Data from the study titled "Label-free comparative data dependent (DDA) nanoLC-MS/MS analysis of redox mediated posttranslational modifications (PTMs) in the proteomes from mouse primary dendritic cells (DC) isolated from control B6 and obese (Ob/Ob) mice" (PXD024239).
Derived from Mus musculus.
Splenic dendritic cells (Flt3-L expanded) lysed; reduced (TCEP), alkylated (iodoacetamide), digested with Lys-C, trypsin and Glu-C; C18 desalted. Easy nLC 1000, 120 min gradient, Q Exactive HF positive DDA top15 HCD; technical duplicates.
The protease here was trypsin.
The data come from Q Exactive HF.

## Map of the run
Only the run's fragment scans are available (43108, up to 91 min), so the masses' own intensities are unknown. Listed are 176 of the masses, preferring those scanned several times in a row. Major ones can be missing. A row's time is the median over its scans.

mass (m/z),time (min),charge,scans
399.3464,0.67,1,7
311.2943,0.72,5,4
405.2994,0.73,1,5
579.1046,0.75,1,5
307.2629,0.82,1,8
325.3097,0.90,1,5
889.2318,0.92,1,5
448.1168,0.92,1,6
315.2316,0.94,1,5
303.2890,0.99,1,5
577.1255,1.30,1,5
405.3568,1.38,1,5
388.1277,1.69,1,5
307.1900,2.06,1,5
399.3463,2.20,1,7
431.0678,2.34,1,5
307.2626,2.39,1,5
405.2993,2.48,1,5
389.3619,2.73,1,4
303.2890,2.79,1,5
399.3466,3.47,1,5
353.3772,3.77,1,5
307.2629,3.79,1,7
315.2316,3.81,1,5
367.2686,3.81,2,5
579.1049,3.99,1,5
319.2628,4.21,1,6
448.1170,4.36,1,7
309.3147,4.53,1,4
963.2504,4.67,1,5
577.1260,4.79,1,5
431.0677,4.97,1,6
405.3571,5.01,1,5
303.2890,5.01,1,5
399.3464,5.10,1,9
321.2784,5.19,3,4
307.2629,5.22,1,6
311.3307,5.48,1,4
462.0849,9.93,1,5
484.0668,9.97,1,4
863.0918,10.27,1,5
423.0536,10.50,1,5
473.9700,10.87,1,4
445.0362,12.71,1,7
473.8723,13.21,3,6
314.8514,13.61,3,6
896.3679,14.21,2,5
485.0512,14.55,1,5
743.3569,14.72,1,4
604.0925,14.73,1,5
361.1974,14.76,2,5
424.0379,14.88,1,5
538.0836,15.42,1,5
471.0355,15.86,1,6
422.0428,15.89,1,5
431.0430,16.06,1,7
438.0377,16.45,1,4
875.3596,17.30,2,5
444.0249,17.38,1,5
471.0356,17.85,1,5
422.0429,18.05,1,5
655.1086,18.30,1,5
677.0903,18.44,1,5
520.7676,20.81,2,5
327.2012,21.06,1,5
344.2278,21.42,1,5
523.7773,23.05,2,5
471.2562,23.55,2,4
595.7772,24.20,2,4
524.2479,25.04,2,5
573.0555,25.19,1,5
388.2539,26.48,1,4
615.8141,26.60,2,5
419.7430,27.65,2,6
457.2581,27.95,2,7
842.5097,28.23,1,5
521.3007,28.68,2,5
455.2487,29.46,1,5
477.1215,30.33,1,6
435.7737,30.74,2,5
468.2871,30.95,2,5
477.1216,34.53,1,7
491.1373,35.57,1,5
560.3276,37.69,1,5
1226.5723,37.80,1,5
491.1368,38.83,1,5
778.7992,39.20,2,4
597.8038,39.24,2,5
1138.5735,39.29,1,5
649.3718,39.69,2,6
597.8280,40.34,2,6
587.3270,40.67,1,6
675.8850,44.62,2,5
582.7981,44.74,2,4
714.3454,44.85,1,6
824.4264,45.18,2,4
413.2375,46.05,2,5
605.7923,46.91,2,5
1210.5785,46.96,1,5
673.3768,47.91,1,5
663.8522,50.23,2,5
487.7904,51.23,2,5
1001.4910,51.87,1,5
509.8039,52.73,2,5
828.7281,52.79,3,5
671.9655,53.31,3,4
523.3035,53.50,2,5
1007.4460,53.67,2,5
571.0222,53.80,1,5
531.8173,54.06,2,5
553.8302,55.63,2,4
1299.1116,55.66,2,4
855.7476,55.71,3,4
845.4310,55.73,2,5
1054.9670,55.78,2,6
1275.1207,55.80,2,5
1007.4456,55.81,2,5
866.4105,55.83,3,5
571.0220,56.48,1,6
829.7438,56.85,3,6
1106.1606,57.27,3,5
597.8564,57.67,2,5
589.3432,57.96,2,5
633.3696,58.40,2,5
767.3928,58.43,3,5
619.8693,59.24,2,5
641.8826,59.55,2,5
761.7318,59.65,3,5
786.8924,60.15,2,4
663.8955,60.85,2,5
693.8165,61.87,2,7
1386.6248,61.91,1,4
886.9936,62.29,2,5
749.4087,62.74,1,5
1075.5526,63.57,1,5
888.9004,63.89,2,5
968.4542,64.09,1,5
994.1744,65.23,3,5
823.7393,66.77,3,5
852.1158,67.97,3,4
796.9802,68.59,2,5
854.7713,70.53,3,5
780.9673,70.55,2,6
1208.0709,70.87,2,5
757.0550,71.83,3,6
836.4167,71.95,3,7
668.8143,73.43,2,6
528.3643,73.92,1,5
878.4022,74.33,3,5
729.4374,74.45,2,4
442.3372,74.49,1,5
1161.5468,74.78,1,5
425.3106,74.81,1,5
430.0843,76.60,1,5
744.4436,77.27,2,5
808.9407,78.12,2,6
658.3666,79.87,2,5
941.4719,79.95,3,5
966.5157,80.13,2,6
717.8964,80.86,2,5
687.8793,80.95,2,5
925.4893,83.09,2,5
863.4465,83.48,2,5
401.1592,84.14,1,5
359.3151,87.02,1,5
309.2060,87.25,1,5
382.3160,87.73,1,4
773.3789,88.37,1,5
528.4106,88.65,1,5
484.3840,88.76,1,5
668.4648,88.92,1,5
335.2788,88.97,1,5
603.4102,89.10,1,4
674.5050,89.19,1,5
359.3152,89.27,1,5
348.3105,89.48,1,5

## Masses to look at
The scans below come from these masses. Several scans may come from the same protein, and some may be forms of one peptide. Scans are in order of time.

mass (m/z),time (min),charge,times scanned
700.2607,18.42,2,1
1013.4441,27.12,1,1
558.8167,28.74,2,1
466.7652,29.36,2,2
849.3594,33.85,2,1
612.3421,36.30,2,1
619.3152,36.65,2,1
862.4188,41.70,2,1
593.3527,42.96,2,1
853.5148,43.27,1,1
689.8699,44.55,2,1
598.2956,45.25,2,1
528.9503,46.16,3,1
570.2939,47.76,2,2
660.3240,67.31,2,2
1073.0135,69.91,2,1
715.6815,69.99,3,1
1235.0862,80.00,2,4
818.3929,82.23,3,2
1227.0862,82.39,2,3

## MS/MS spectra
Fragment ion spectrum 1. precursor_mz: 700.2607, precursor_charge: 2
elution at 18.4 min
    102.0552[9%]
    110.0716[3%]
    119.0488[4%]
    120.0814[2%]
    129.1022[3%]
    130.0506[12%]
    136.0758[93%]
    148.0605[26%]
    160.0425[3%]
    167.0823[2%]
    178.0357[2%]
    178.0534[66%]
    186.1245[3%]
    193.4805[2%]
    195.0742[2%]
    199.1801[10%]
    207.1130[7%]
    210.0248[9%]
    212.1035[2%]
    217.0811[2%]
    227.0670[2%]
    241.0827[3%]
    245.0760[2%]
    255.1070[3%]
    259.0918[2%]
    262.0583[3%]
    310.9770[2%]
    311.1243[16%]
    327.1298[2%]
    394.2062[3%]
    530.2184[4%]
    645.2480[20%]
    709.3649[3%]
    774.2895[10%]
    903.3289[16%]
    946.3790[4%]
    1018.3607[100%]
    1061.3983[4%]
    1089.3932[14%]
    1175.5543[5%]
Best match: DREEDEEDAYE (99%)
Peak labels:
102.0552,Imm-E
130.0506,y1-H2O
136.0758,Imm-Y
148.0605,y1
217.0811,internal ED-CO
227.0670,internal ED-H2O
241.0827,internal EE-H2O
245.0760,internal ED
255.1070,b2-NH3
259.0918,internal EE
311.1243,y2
530.2184,b4
645.2480,b5
774.2895,b6
903.3289,b7
1018.3607,b8
1061.3983,a9
1089.3932,b9

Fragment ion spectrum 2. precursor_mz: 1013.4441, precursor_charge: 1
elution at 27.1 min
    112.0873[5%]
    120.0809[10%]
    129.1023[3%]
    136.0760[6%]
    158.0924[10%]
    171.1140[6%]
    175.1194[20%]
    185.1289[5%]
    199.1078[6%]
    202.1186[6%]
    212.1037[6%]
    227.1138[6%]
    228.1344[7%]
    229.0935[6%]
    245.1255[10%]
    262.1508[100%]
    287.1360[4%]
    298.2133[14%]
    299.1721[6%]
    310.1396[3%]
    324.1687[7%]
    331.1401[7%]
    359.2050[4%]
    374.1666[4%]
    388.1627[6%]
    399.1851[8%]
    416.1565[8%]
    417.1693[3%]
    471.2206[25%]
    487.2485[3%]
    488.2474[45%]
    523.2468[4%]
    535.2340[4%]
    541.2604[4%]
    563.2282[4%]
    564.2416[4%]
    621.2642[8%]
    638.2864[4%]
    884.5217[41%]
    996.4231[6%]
Best match: GGNFGFGDSR (90%)
Peak labels:
112.0873,Imm-R-NH3
120.0809,Imm-F
175.1194,y1
229.0935,b3
262.1508,y2
416.1565,b5-NH3
563.2282,b6-NH3
564.2416,y5-NH3
621.2642,y6-NH3
638.2864,y6
996.4231,p-NH3

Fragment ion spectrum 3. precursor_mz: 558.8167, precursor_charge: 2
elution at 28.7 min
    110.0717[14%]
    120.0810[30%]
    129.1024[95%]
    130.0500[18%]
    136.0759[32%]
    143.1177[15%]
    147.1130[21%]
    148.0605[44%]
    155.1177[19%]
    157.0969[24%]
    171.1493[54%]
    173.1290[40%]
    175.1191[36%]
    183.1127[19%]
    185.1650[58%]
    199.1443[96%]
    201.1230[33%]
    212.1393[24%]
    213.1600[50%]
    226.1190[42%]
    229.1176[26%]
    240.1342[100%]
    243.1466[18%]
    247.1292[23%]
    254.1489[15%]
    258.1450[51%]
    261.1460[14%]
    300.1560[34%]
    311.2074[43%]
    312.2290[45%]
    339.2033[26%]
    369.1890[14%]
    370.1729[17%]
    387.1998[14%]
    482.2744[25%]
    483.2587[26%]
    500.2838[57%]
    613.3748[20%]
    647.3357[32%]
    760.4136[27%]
Best match: VGTVIGSNKLE (99%)
Peak labels:
129.1024,a2
130.0500,y1-H2O
148.0605,y1
157.0969,b2
240.1342,b3-H2O
258.1450,b3
261.1460,y2
339.2033,b4-H2O
387.1998,internal GSNK
647.3357,y6
760.4136,y7

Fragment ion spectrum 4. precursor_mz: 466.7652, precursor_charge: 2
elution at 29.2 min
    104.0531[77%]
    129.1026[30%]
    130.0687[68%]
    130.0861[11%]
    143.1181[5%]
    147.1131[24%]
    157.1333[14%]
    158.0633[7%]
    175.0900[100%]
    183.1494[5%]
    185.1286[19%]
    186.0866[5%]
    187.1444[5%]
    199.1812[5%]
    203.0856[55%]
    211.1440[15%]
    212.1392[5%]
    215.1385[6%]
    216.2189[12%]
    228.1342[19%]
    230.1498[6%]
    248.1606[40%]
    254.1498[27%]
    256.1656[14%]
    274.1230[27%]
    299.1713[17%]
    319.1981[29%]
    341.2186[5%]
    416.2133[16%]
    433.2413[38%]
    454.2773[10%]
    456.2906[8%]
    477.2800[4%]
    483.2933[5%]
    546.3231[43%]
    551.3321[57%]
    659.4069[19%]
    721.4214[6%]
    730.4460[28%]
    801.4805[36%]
Best match: MAALAAGISK (90%)
Peak labels:
104.0531,Imm-M
129.1026,y1-H2O
130.0861,y1-NH3
147.1131,y1
157.1333,internal AL-CO
175.0900,a2
185.1286,internal AL
203.0856,b2
256.1656,internal AAL
274.1230,b3
546.3231,y6
659.4069,y7
730.4460,y8
801.4805,y9

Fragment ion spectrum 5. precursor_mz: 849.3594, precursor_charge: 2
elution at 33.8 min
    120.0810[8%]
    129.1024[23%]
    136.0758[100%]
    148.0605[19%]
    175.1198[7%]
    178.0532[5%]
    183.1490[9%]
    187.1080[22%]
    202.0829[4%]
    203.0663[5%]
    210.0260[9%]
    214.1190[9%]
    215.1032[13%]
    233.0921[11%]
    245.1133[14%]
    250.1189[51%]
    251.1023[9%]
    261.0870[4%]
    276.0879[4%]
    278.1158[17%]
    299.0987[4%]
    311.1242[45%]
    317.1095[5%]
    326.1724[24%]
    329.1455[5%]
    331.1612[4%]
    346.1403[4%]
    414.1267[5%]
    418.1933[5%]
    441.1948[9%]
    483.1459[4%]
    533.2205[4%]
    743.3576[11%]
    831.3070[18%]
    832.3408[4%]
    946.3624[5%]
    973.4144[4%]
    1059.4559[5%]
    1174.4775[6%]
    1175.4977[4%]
Best match: GGSDDSSKDPIDVNYE (90%)
Peak labels:
136.0758,Imm-Y
148.0605,y1
187.1080,internal DV-CO
202.0829,b3
203.0663,internal SD
214.1190,internal VN
215.1032,internal DV
250.1189,internal NY-CO
278.1158,internal NY
299.0987,b4-H2O
311.1242,y2
317.1095,b4
326.1724,internal DPI
329.1455,internal DVN
331.1612,internal SKD
414.1267,b5-H2O
418.1933,internal DSSK
441.1948,internal DPID
831.3070,b9-H2O
946.3624,b10
1059.4559,b11
1174.4775,b12

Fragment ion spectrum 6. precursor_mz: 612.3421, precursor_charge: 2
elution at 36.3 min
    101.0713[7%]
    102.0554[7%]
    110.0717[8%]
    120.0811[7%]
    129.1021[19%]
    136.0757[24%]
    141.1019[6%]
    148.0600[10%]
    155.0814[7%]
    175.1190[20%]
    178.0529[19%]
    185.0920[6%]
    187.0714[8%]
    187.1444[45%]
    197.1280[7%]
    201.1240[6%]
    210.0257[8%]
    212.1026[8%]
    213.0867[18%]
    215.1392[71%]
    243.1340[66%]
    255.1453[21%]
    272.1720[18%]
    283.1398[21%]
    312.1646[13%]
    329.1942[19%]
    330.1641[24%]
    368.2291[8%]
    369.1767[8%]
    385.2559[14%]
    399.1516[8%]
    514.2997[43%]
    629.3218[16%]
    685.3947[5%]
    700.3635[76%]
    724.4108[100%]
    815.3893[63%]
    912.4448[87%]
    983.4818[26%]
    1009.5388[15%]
Best match: TIDAVPNAIPGR (65%)
Peak labels:
175.1190,y1
187.1444,a2
197.1280,b2-H2O
215.1392,b2
283.1398,internal PNA
312.1646,y3-NH3
329.1942,y3
330.1641,b3
724.4108,y7
1009.5388,y10

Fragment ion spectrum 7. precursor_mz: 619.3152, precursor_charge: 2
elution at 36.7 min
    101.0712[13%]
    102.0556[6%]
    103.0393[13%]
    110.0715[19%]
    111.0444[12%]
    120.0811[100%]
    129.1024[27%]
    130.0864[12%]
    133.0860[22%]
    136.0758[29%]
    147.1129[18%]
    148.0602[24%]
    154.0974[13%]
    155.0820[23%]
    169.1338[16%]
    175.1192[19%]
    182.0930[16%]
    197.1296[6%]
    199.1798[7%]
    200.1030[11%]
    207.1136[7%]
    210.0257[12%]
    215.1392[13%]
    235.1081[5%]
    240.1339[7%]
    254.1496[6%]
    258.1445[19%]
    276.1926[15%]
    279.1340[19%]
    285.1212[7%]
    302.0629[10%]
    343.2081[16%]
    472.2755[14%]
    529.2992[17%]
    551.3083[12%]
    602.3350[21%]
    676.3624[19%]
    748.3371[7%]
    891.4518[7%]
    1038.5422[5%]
Best match: QAFSQFGPVEK (99%)
Peak labels:
101.0712,a1
102.0556,Imm-E
120.0811,Imm-F
129.1024,y1-H2O
130.0864,y1-NH3
147.1129,y1
155.0820,internal GP
169.1338,internal PV-CO
182.0930,b2-H2O
197.1296,internal PV
200.1030,b2
207.1136,internal FS-CO
235.1081,internal FS
254.1496,internal GPV
258.1445,y2-H2O
472.2755,y4
529.2992,y5
676.3624,y6
748.3371,b7-H2O
891.4518,y8

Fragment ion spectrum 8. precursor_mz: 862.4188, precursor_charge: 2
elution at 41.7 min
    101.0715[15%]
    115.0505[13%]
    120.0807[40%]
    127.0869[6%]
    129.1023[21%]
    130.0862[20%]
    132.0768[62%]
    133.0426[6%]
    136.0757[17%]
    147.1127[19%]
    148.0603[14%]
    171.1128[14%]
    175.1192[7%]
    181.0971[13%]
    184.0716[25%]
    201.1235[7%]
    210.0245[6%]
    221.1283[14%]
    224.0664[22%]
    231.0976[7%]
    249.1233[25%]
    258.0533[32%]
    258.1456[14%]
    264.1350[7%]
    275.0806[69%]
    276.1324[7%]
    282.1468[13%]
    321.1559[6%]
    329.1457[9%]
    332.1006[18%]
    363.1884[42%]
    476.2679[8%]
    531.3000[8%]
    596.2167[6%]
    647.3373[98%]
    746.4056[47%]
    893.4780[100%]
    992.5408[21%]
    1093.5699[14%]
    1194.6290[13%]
Best match: NC[Carbamidomethyl]GPTTTVFVGNISEK (99%)
Peak labels:
120.0807,Imm-F
129.1023,y1-H2O
130.0862,y1-NH3
133.0426,Imm-C(cam)
147.1127,y1
201.1235,internal TV
258.0533,b2-NH3
258.1456,y2-H2O
275.0806,b2
332.1006,b3
363.1884,y3
476.2679,y4
647.3373,y6
746.4056,y7
893.4780,y8
992.5408,y9
1093.5699,y10
1194.6290,y11

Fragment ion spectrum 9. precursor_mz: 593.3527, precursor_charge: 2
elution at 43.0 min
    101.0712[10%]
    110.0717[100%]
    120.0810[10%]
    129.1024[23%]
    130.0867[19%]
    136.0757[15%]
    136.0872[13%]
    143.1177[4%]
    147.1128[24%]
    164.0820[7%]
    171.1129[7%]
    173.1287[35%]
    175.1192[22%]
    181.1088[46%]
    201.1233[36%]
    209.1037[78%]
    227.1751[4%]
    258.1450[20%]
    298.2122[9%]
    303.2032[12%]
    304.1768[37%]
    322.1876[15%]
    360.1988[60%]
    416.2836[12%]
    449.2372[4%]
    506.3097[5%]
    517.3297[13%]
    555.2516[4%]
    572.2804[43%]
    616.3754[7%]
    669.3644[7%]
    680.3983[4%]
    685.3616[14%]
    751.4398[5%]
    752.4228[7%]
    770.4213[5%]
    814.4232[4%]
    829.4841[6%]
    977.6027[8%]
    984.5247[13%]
Best match: HALLAYTLGVK (99%)
Peak labels:
110.0717,Imm-H
129.1024,y1-H2O
130.0867,y1-NH3
136.0757,Imm-Y
143.1177,internal LG-CO
147.1128,y1
171.1129,internal LG
181.1088,a2
209.1037,b2
227.1751,internal LL
298.2122,internal ALL
303.2032,y3
304.1768,b3-H2O
322.1876,b3
416.2836,y4
449.2372,internal LAYT
506.3097,b5
517.3297,y5
680.3983,y6
751.4398,y7
770.4213,b7
977.6027,y9

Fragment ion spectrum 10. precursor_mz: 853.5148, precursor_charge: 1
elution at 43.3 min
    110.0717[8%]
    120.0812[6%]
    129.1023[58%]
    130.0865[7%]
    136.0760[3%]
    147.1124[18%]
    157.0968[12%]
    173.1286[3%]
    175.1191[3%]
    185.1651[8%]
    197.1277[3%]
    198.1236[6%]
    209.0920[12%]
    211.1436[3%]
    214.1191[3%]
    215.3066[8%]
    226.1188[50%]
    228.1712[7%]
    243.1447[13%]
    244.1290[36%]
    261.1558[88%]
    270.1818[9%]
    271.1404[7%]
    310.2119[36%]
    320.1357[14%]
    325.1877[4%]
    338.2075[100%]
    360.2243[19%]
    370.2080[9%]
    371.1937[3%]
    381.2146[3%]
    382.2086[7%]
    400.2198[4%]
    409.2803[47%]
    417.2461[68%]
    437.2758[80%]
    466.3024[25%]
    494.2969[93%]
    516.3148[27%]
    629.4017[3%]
Best match: [Gln->pyro-Glu]-QLIVGVNK (95%)
Peak labels:
129.1023,y1-H2O
147.1124,y1
157.0968,internal VG
197.1277,a2
214.1191,internal VN
243.1447,y2-H2O
261.1558,y2
270.1818,internal IVG
271.1404,internal GVN
310.2119,a3
338.2075,b3
360.2243,y3
370.2080,internal VGVN
400.2198,y4-NH3
409.2803,a4
417.2461,y4
437.2758,b4
466.3024,a5
494.2969,b5
516.3148,y5
629.4017,y6

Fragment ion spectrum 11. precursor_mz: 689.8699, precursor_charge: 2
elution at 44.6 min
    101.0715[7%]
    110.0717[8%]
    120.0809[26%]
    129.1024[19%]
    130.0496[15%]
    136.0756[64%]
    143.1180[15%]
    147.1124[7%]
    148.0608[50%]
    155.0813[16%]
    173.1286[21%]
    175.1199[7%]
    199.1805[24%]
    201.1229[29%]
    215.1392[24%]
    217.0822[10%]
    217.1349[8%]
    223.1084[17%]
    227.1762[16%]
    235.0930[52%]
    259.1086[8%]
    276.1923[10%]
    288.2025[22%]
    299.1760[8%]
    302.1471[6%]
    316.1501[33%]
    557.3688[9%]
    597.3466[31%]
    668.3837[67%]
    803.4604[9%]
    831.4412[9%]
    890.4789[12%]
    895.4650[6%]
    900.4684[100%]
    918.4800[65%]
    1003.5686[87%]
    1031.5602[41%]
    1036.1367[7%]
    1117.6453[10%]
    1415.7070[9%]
Best match: RQIQAAYSILSE (99%)
Peak labels:
101.0715,Imm-Q
130.0496,y1-H2O
136.0756,Imm-Y
148.0608,y1
173.1286,internal SI-CO
199.1805,internal IL-CO
201.1229,internal SI
217.0822,y2-H2O
227.1762,internal IL
235.0930,y2
597.3466,b5
668.3837,b6
831.4412,b7
890.4789,a8
900.4684,b8-H2O
918.4800,b8
1003.5686,a9
1031.5602,b9

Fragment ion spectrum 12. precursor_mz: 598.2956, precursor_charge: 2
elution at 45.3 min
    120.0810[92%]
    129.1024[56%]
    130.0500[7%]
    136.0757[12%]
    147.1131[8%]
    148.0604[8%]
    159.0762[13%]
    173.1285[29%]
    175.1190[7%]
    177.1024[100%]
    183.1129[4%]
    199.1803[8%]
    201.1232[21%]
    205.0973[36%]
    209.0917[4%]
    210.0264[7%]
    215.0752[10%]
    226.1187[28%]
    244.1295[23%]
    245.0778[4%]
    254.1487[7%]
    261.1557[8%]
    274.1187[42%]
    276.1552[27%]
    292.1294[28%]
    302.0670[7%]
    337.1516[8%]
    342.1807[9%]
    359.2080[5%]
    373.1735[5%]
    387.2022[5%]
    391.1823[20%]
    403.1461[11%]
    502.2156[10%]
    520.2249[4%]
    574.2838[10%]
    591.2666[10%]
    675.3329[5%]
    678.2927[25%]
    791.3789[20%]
Best match: GFSLLSAEDKE (99%)
Peak labels:
120.0810,Imm-F
130.0500,y1-H2O
148.0604,y1
159.0762,internal SA
173.1285,internal SL-CO
177.1024,a2
183.1129,internal SL-H2O
201.1232,internal SL
205.0973,b2
244.1295,internal DK
245.0778,internal ED
274.1187,b3-H2O
276.1552,y2
292.1294,b3
373.1735,y3-H2O
387.2022,b4-H2O
391.1823,y3
403.1461,internal SAED
502.2156,y4-H2O
520.2249,y4
591.2666,y5
678.2927,y6
791.3789,y7

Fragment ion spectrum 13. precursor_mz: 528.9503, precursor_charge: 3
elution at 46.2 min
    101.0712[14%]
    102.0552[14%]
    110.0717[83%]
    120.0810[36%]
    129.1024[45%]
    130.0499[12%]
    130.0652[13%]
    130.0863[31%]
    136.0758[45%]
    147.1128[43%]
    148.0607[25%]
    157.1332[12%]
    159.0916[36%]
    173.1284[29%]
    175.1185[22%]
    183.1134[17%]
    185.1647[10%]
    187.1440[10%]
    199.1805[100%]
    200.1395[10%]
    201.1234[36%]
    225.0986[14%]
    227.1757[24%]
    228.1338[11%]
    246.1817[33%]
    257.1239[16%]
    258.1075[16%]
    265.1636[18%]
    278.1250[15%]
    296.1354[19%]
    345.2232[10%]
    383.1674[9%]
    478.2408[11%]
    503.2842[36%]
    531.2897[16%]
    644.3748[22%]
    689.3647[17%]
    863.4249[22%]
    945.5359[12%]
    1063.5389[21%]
Best match: LLSAHSLSSWGAEVK (99%)
Peak labels:
102.0552,Imm-E
110.0717,Imm-H
129.1024,y1-H2O
130.0863,y1-NH3
147.1128,y1
159.0916,Imm-W
173.1284,internal LS-CO
183.1134,internal LS-H2O
199.1805,a2
201.1234,internal LS
225.0986,internal HS
227.1757,b2
246.1817,y2
258.1075,internal GAE
278.1250,internal SAH-H2O
296.1354,internal SAH
383.1674,internal SAHS
503.2842,y5
689.3647,y6
863.4249,y8
1063.5389,y10

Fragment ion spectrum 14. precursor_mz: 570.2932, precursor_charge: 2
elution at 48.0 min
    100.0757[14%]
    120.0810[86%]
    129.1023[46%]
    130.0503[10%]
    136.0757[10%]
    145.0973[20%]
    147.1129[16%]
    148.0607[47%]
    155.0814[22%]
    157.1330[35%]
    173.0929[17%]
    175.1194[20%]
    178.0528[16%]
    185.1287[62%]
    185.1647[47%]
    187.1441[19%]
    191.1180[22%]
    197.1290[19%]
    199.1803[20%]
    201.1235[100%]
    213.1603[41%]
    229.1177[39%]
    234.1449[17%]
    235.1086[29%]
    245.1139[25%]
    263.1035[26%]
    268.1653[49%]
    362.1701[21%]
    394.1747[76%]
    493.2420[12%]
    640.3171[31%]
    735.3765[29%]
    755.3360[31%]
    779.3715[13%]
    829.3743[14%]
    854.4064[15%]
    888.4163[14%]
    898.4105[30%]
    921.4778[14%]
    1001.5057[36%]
Best match: ATLVDFVC[Carbamidomethyl]SK (99%)
Peak labels:
120.0810,Imm-F
129.1023,y1-H2O
145.0973,a2
147.1129,y1
155.0814,b2-H2O
173.0929,b2
234.1449,y2
268.1653,b3-H2O
362.1701,internal VDF
394.1747,y3
493.2420,y4
640.3171,y5
755.3360,y6
854.4064,y7
888.4163,b8-H2O

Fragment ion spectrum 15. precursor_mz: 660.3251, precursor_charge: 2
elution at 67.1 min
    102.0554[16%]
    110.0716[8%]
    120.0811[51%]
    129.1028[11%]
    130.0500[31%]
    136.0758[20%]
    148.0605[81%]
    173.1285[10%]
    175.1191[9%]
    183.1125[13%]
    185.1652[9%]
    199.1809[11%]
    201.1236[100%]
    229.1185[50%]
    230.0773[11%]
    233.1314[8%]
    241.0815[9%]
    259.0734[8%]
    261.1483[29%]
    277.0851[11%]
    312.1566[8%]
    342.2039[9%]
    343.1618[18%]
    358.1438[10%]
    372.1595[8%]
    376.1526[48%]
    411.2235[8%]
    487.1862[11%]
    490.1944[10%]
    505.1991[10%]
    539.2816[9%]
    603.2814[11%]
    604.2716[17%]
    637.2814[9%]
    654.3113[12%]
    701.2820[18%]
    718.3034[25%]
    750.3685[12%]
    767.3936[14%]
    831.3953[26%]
Best match: VEM[Oxidation]LDNLLDIE (99%)
Peak labels:
102.0554,Imm-E
130.0500,y1-H2O
148.0605,y1
201.1236,a2
229.1185,b2
230.0773,internal DN
259.0734,internal EM[Oxidation]-H2O
261.1483,y2
277.0851,internal EM[Oxidation]
312.1566,b3-CH4SO
342.2039,internal LLD
343.1618,internal LDN
358.1438,b3-H2O
376.1526,b3
490.1944,internal M[Oxidation]LDN
505.1991,internal EM[Oxidation]LD
604.2716,b5
654.3113,b6-CH4SO
701.2820,b6-NH3
718.3034,b6
767.3936,b7-CH4SO
831.3953,b7

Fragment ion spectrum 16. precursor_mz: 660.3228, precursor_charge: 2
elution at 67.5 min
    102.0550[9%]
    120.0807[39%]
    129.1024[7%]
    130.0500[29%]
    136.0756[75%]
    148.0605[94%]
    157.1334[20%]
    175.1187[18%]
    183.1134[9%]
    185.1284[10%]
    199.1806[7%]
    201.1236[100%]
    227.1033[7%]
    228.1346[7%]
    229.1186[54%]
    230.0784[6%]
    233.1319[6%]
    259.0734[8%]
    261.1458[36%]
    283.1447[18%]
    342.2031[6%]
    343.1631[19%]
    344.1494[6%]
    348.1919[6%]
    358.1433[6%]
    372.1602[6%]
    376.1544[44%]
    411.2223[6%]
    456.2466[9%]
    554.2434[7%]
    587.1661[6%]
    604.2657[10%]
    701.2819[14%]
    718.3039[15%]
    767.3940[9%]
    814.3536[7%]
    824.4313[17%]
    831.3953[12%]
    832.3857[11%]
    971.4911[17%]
The same precursor as scan 15 and at about the same time. The peaks in common include that scan's b2, b3, b5, b6, b7, y1 and y2.
Best match: VEM[Oxidation]LDNLLDIE (99%)
Peak labels:
102.0550,Imm-E
130.0500,y1-H2O
148.0605,y1
201.1236,a2
228.1346,internal NL
229.1186,b2
230.0784,internal DN
261.1458,y2
342.2031,internal LLD
343.1631,internal LDN
358.1433,b3-H2O
376.1544,b3
456.2466,internal LDNL
604.2657,b5
701.2819,b6-NH3
718.3039,b6
767.3940,b7-CH4SO
831.3953,b7

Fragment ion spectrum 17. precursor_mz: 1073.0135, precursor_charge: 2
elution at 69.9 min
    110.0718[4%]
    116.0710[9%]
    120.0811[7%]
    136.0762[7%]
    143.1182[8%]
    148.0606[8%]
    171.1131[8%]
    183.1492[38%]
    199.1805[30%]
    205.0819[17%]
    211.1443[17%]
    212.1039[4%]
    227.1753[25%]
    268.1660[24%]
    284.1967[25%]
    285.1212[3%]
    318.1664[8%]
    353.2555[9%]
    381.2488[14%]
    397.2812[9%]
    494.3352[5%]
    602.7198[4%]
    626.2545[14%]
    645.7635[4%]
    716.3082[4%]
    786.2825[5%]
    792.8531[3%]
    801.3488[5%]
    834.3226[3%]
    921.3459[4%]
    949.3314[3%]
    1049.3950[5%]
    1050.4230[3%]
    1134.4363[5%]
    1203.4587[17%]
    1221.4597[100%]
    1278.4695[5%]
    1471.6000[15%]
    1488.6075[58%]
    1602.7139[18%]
Best match: SANYC[Carbamidomethyl]HTSQGDPIGLILLGE (99%)
Peak labels:
110.0718,Imm-H
136.0762,Imm-Y
143.1182,internal IG-CO
148.0606,y1
171.1131,internal IG
183.1492,internal PI-CO
199.1805,internal LI-CO
205.0819,y2
211.1443,internal PI
227.1753,internal LI
268.1660,internal PIG
284.1967,internal IGL
318.1664,y3
381.2488,internal PIGL
397.2812,internal IGLI
494.3352,internal PIGLI
602.7198,b11-NH3²⁺
716.3082,b13²⁺
792.8531,b15-NH3²⁺
801.3488,b15²⁺
834.3226,b7
921.3459,b8
1049.3950,b9
1203.4587,b11-H2O
1221.4597,b11
1471.6000,b14-NH3
1488.6075,b14

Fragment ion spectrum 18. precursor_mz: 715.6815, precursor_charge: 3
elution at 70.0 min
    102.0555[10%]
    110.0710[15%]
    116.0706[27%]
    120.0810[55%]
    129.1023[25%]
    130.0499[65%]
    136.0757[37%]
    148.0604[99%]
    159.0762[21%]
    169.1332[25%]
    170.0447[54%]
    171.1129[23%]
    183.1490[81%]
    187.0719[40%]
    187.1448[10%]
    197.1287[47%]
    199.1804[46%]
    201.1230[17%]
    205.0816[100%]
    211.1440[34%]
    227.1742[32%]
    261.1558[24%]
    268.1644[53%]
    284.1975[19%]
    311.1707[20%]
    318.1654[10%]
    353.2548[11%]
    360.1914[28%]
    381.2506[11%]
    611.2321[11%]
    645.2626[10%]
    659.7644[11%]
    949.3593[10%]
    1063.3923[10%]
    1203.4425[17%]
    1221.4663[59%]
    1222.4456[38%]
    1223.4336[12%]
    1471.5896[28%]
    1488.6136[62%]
The same neutral mass as scan 17, at another charge and at about the same time. The peaks in common include that scan's b11, b14, y1, y2 and y3.
Best match: SANYC[Carbamidomethyl]HTSQGDPIGLILLGE (90%)
Peak labels:
102.0555,Imm-E
110.0710,Imm-H
130.0499,y1-H2O
136.0757,Imm-Y
148.0604,y1
159.0762,b2
171.1129,internal IG
183.1490,internal PI-CO
187.0719,y2-H2O
199.1804,internal LI-CO
205.0816,y2
211.1440,internal PI
227.1742,internal LI
268.1644,internal PIG
284.1975,internal IGL
318.1654,y3
381.2506,internal PIGL
611.2321,b11²⁺
659.7644,b12²⁺
1203.4425,b11-H2O
1221.4663,b11
1471.5896,b14-NH3
1488.6136,b14

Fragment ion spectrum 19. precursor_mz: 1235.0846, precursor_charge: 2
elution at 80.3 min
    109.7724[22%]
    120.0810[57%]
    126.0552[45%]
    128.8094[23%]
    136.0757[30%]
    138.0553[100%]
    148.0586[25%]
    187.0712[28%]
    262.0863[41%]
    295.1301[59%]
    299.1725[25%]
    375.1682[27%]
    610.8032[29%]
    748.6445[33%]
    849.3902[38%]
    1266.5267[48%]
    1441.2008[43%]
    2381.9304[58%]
Best match: NM[Oxidation]ITGTSQADC[Carbamidomethyl]AVLIVAAGVGEFE (90%)
Peak labels:
120.0810,Imm-F
148.0586,y1
187.0712,internal AD
262.0863,b2
295.1301,y2
299.1725,internal VAAG
375.1682,b3
849.3902,b8
1266.5267,b12

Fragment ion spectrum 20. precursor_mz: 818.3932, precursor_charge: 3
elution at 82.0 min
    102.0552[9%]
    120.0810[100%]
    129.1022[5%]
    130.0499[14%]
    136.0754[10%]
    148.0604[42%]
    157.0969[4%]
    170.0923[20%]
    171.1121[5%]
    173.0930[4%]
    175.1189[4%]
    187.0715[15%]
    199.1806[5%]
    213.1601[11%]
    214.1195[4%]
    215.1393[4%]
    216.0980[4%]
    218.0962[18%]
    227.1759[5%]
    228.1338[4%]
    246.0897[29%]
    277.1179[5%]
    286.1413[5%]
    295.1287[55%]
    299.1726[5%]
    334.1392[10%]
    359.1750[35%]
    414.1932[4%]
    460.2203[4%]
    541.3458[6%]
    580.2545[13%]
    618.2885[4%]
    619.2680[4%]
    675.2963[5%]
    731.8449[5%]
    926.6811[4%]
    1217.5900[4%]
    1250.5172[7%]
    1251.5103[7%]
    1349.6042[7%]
Compared with scan 19, the neutral mass is about 16.00 Da lighter. Recurring here: scan 19's y1 and y2. Shifted by that mass: scan 19's b2 to 246.0897, b3 to 359.1750, b12 to 1250.5172.
Best match: NMITGTSQADC[Carbamidomethyl]AVLIVAAGVGEFE (90%)
Peak labels:
102.0552,Imm-E
120.0810,Imm-F
129.1022,internal GV-CO
130.0499,y1-H2O
148.0604,y1
157.0969,internal GV
171.1121,internal AV
187.0715,internal AD
199.1806,internal LI-CO
213.1601,internal VL
214.1195,internal GVG
215.1393,internal IT
216.0980,internal SQ
218.0962,a2
227.1759,internal LI
228.1338,internal AGV
246.0897,b2
277.1179,y2-H2O
286.1413,internal VGE
295.1287,y2
299.1726,internal VAAG
334.1392,internal GEF
359.1750,b3
460.2203,b4
580.2545,y5
618.2885,b6
619.2680,y6-H2O
1250.5172,b12
1251.5103,b12+i
1349.6042,b13

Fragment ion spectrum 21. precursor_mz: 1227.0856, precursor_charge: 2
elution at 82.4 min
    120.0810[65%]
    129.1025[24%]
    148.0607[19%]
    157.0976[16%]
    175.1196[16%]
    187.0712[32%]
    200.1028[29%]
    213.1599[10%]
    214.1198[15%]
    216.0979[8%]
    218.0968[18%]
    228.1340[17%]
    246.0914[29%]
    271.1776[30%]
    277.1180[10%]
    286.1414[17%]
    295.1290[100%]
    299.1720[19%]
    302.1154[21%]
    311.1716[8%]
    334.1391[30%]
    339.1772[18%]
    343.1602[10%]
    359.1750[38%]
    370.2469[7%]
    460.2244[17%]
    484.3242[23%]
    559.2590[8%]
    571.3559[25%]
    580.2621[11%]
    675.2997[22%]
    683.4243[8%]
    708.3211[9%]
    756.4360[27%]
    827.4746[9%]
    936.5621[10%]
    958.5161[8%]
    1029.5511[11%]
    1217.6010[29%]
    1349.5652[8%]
The same neutral mass as scan 20, at another charge and at about the same time. Recurring here: that scan's b2, b3, b4, y1, y2 and y5.
Best match: NMITGTSQADC[Carbamidomethyl]AVLIVAAGVGEFE (90%)
Peak labels:
120.0810,Imm-F
148.0607,y1
200.1028,internal AAG
214.1198,internal GVG
218.0968,a2
228.1340,internal AGV
246.0914,b2
277.1180,y2-H2O
286.1414,internal VGE
295.1290,y2
299.1720,internal VAAG
334.1391,internal GEF
343.1602,internal GVGE
359.1750,b3
460.2244,b4
580.2621,y5
708.3211,y7

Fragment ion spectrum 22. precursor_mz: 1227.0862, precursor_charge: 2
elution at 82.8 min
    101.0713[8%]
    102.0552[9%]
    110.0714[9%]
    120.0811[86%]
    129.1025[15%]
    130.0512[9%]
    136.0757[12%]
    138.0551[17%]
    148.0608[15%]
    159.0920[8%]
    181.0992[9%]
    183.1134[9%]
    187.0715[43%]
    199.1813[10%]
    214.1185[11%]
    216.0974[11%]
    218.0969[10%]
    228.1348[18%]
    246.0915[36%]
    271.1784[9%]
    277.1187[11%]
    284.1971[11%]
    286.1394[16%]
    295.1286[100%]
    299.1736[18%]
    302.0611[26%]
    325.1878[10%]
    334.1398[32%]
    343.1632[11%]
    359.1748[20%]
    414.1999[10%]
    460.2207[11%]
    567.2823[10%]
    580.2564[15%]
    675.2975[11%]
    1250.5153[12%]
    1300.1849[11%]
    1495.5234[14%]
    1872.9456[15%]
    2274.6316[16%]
Same neutral mass as scan 20, in a different charge state. Shared peaks include that scan's b2, b3, b4, b12, y1, y2 and y5.
Best match: NMITGTSQADC[Carbamidomethyl]AVLIVAAGVGEFE (90%)
Peak labels:
101.0713,Imm-Q
102.0552,Imm-E
120.0811,Imm-F
130.0512,y1-H2O
148.0608,y1
187.0715,internal AD
214.1185,internal GVG
216.0974,internal SQ
218.0969,a2
228.1348,internal AGV
246.0915,b2
277.1187,y2-H2O
284.1971,internal AVL
286.1394,internal VGE
295.1286,y2
299.1736,internal VAAG
334.1398,internal GEF
343.1632,internal GVGE
359.1748,b3
460.2207,b4
580.2564,y5
1250.5153,b12

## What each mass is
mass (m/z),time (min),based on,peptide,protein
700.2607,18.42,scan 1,DREEDEEDAYE,Rbm25
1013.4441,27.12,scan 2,GGNFGFGDSR,Hnrnpa2b1
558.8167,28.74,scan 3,VGTVIGSNKLE,a variant or close relative of Parp1
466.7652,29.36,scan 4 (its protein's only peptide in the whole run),MAALAAGISK,Capn8 (rests on one peptide)
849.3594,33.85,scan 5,GGSDDSSKDPIDVNYE,Parp1
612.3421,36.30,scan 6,TIDAVPNAIPGR (uncertain),"Znf207, if the peptide is right"
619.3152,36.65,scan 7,QAFSQFGPVEK,Pspc1
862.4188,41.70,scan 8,NC[Carbamidomethyl]GPTTTVFVGNISEK,Rbm25
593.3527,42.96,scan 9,HALLAYTLGVK,Eef1a1 (or a close relative)
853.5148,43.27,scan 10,[Gln->pyro-Glu]-QLIVGVNK,Eef1a1 (or a close relative)
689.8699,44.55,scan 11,RQIQAAYSILSE,Parp1
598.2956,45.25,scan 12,GFSLLSAEDKE,Parp1
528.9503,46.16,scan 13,LLSAHSLSSWGAEVK,a variant or close relative of Parp1
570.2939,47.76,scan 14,ATLVDFVC[Carbamidomethyl]SK,Rbm25
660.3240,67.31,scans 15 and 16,VEM[Oxidation]LDNLLDIE,Parp1
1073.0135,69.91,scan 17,SANYC[Carbamidomethyl]HTSQGDPIGLILLGE,a variant or close relative of Parp1
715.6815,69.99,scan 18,SANYC[Carbamidomethyl]HTSQGDPIGLILLGE,a variant or close relative of Parp1
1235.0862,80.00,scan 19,NM[Oxidation]ITGTSQADC[Carbamidomethyl]AVLIVAAGVGEFE,Eef1a1 (or a close relative)
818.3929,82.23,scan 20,NMITGTSQADC[Carbamidomethyl]AVLIVAAGVGEFE,Eef1a1 (or a close relative)
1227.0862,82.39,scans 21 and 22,NMITGTSQADC[Carbamidomethyl]AVLIVAAGVGEFE,Eef1a1 (or a close relative)

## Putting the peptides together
- Scans 1, 8 and 14: 3 peptides of RNA-binding protein 25 (Rbm25, B2RY56). These scans cover residues 82-97, 427-437 and 783-792 of its 838 residues.
- Scans 3, 5, 11, 12, 13, 15, 16, 17 and 18: 7 peptides of Poly [ADP-ribose] polymerase 1 (Parp1, P11103) or of its close relatives.
- Scans 9, 10, 19, 20, 21 and 22: 3 peptides of Elongation factor 1-alpha 1 (Eef1a1, P10126). These scans cover residues 101-124 and 136-154 of its 462 residues. Each could also come from a close relative.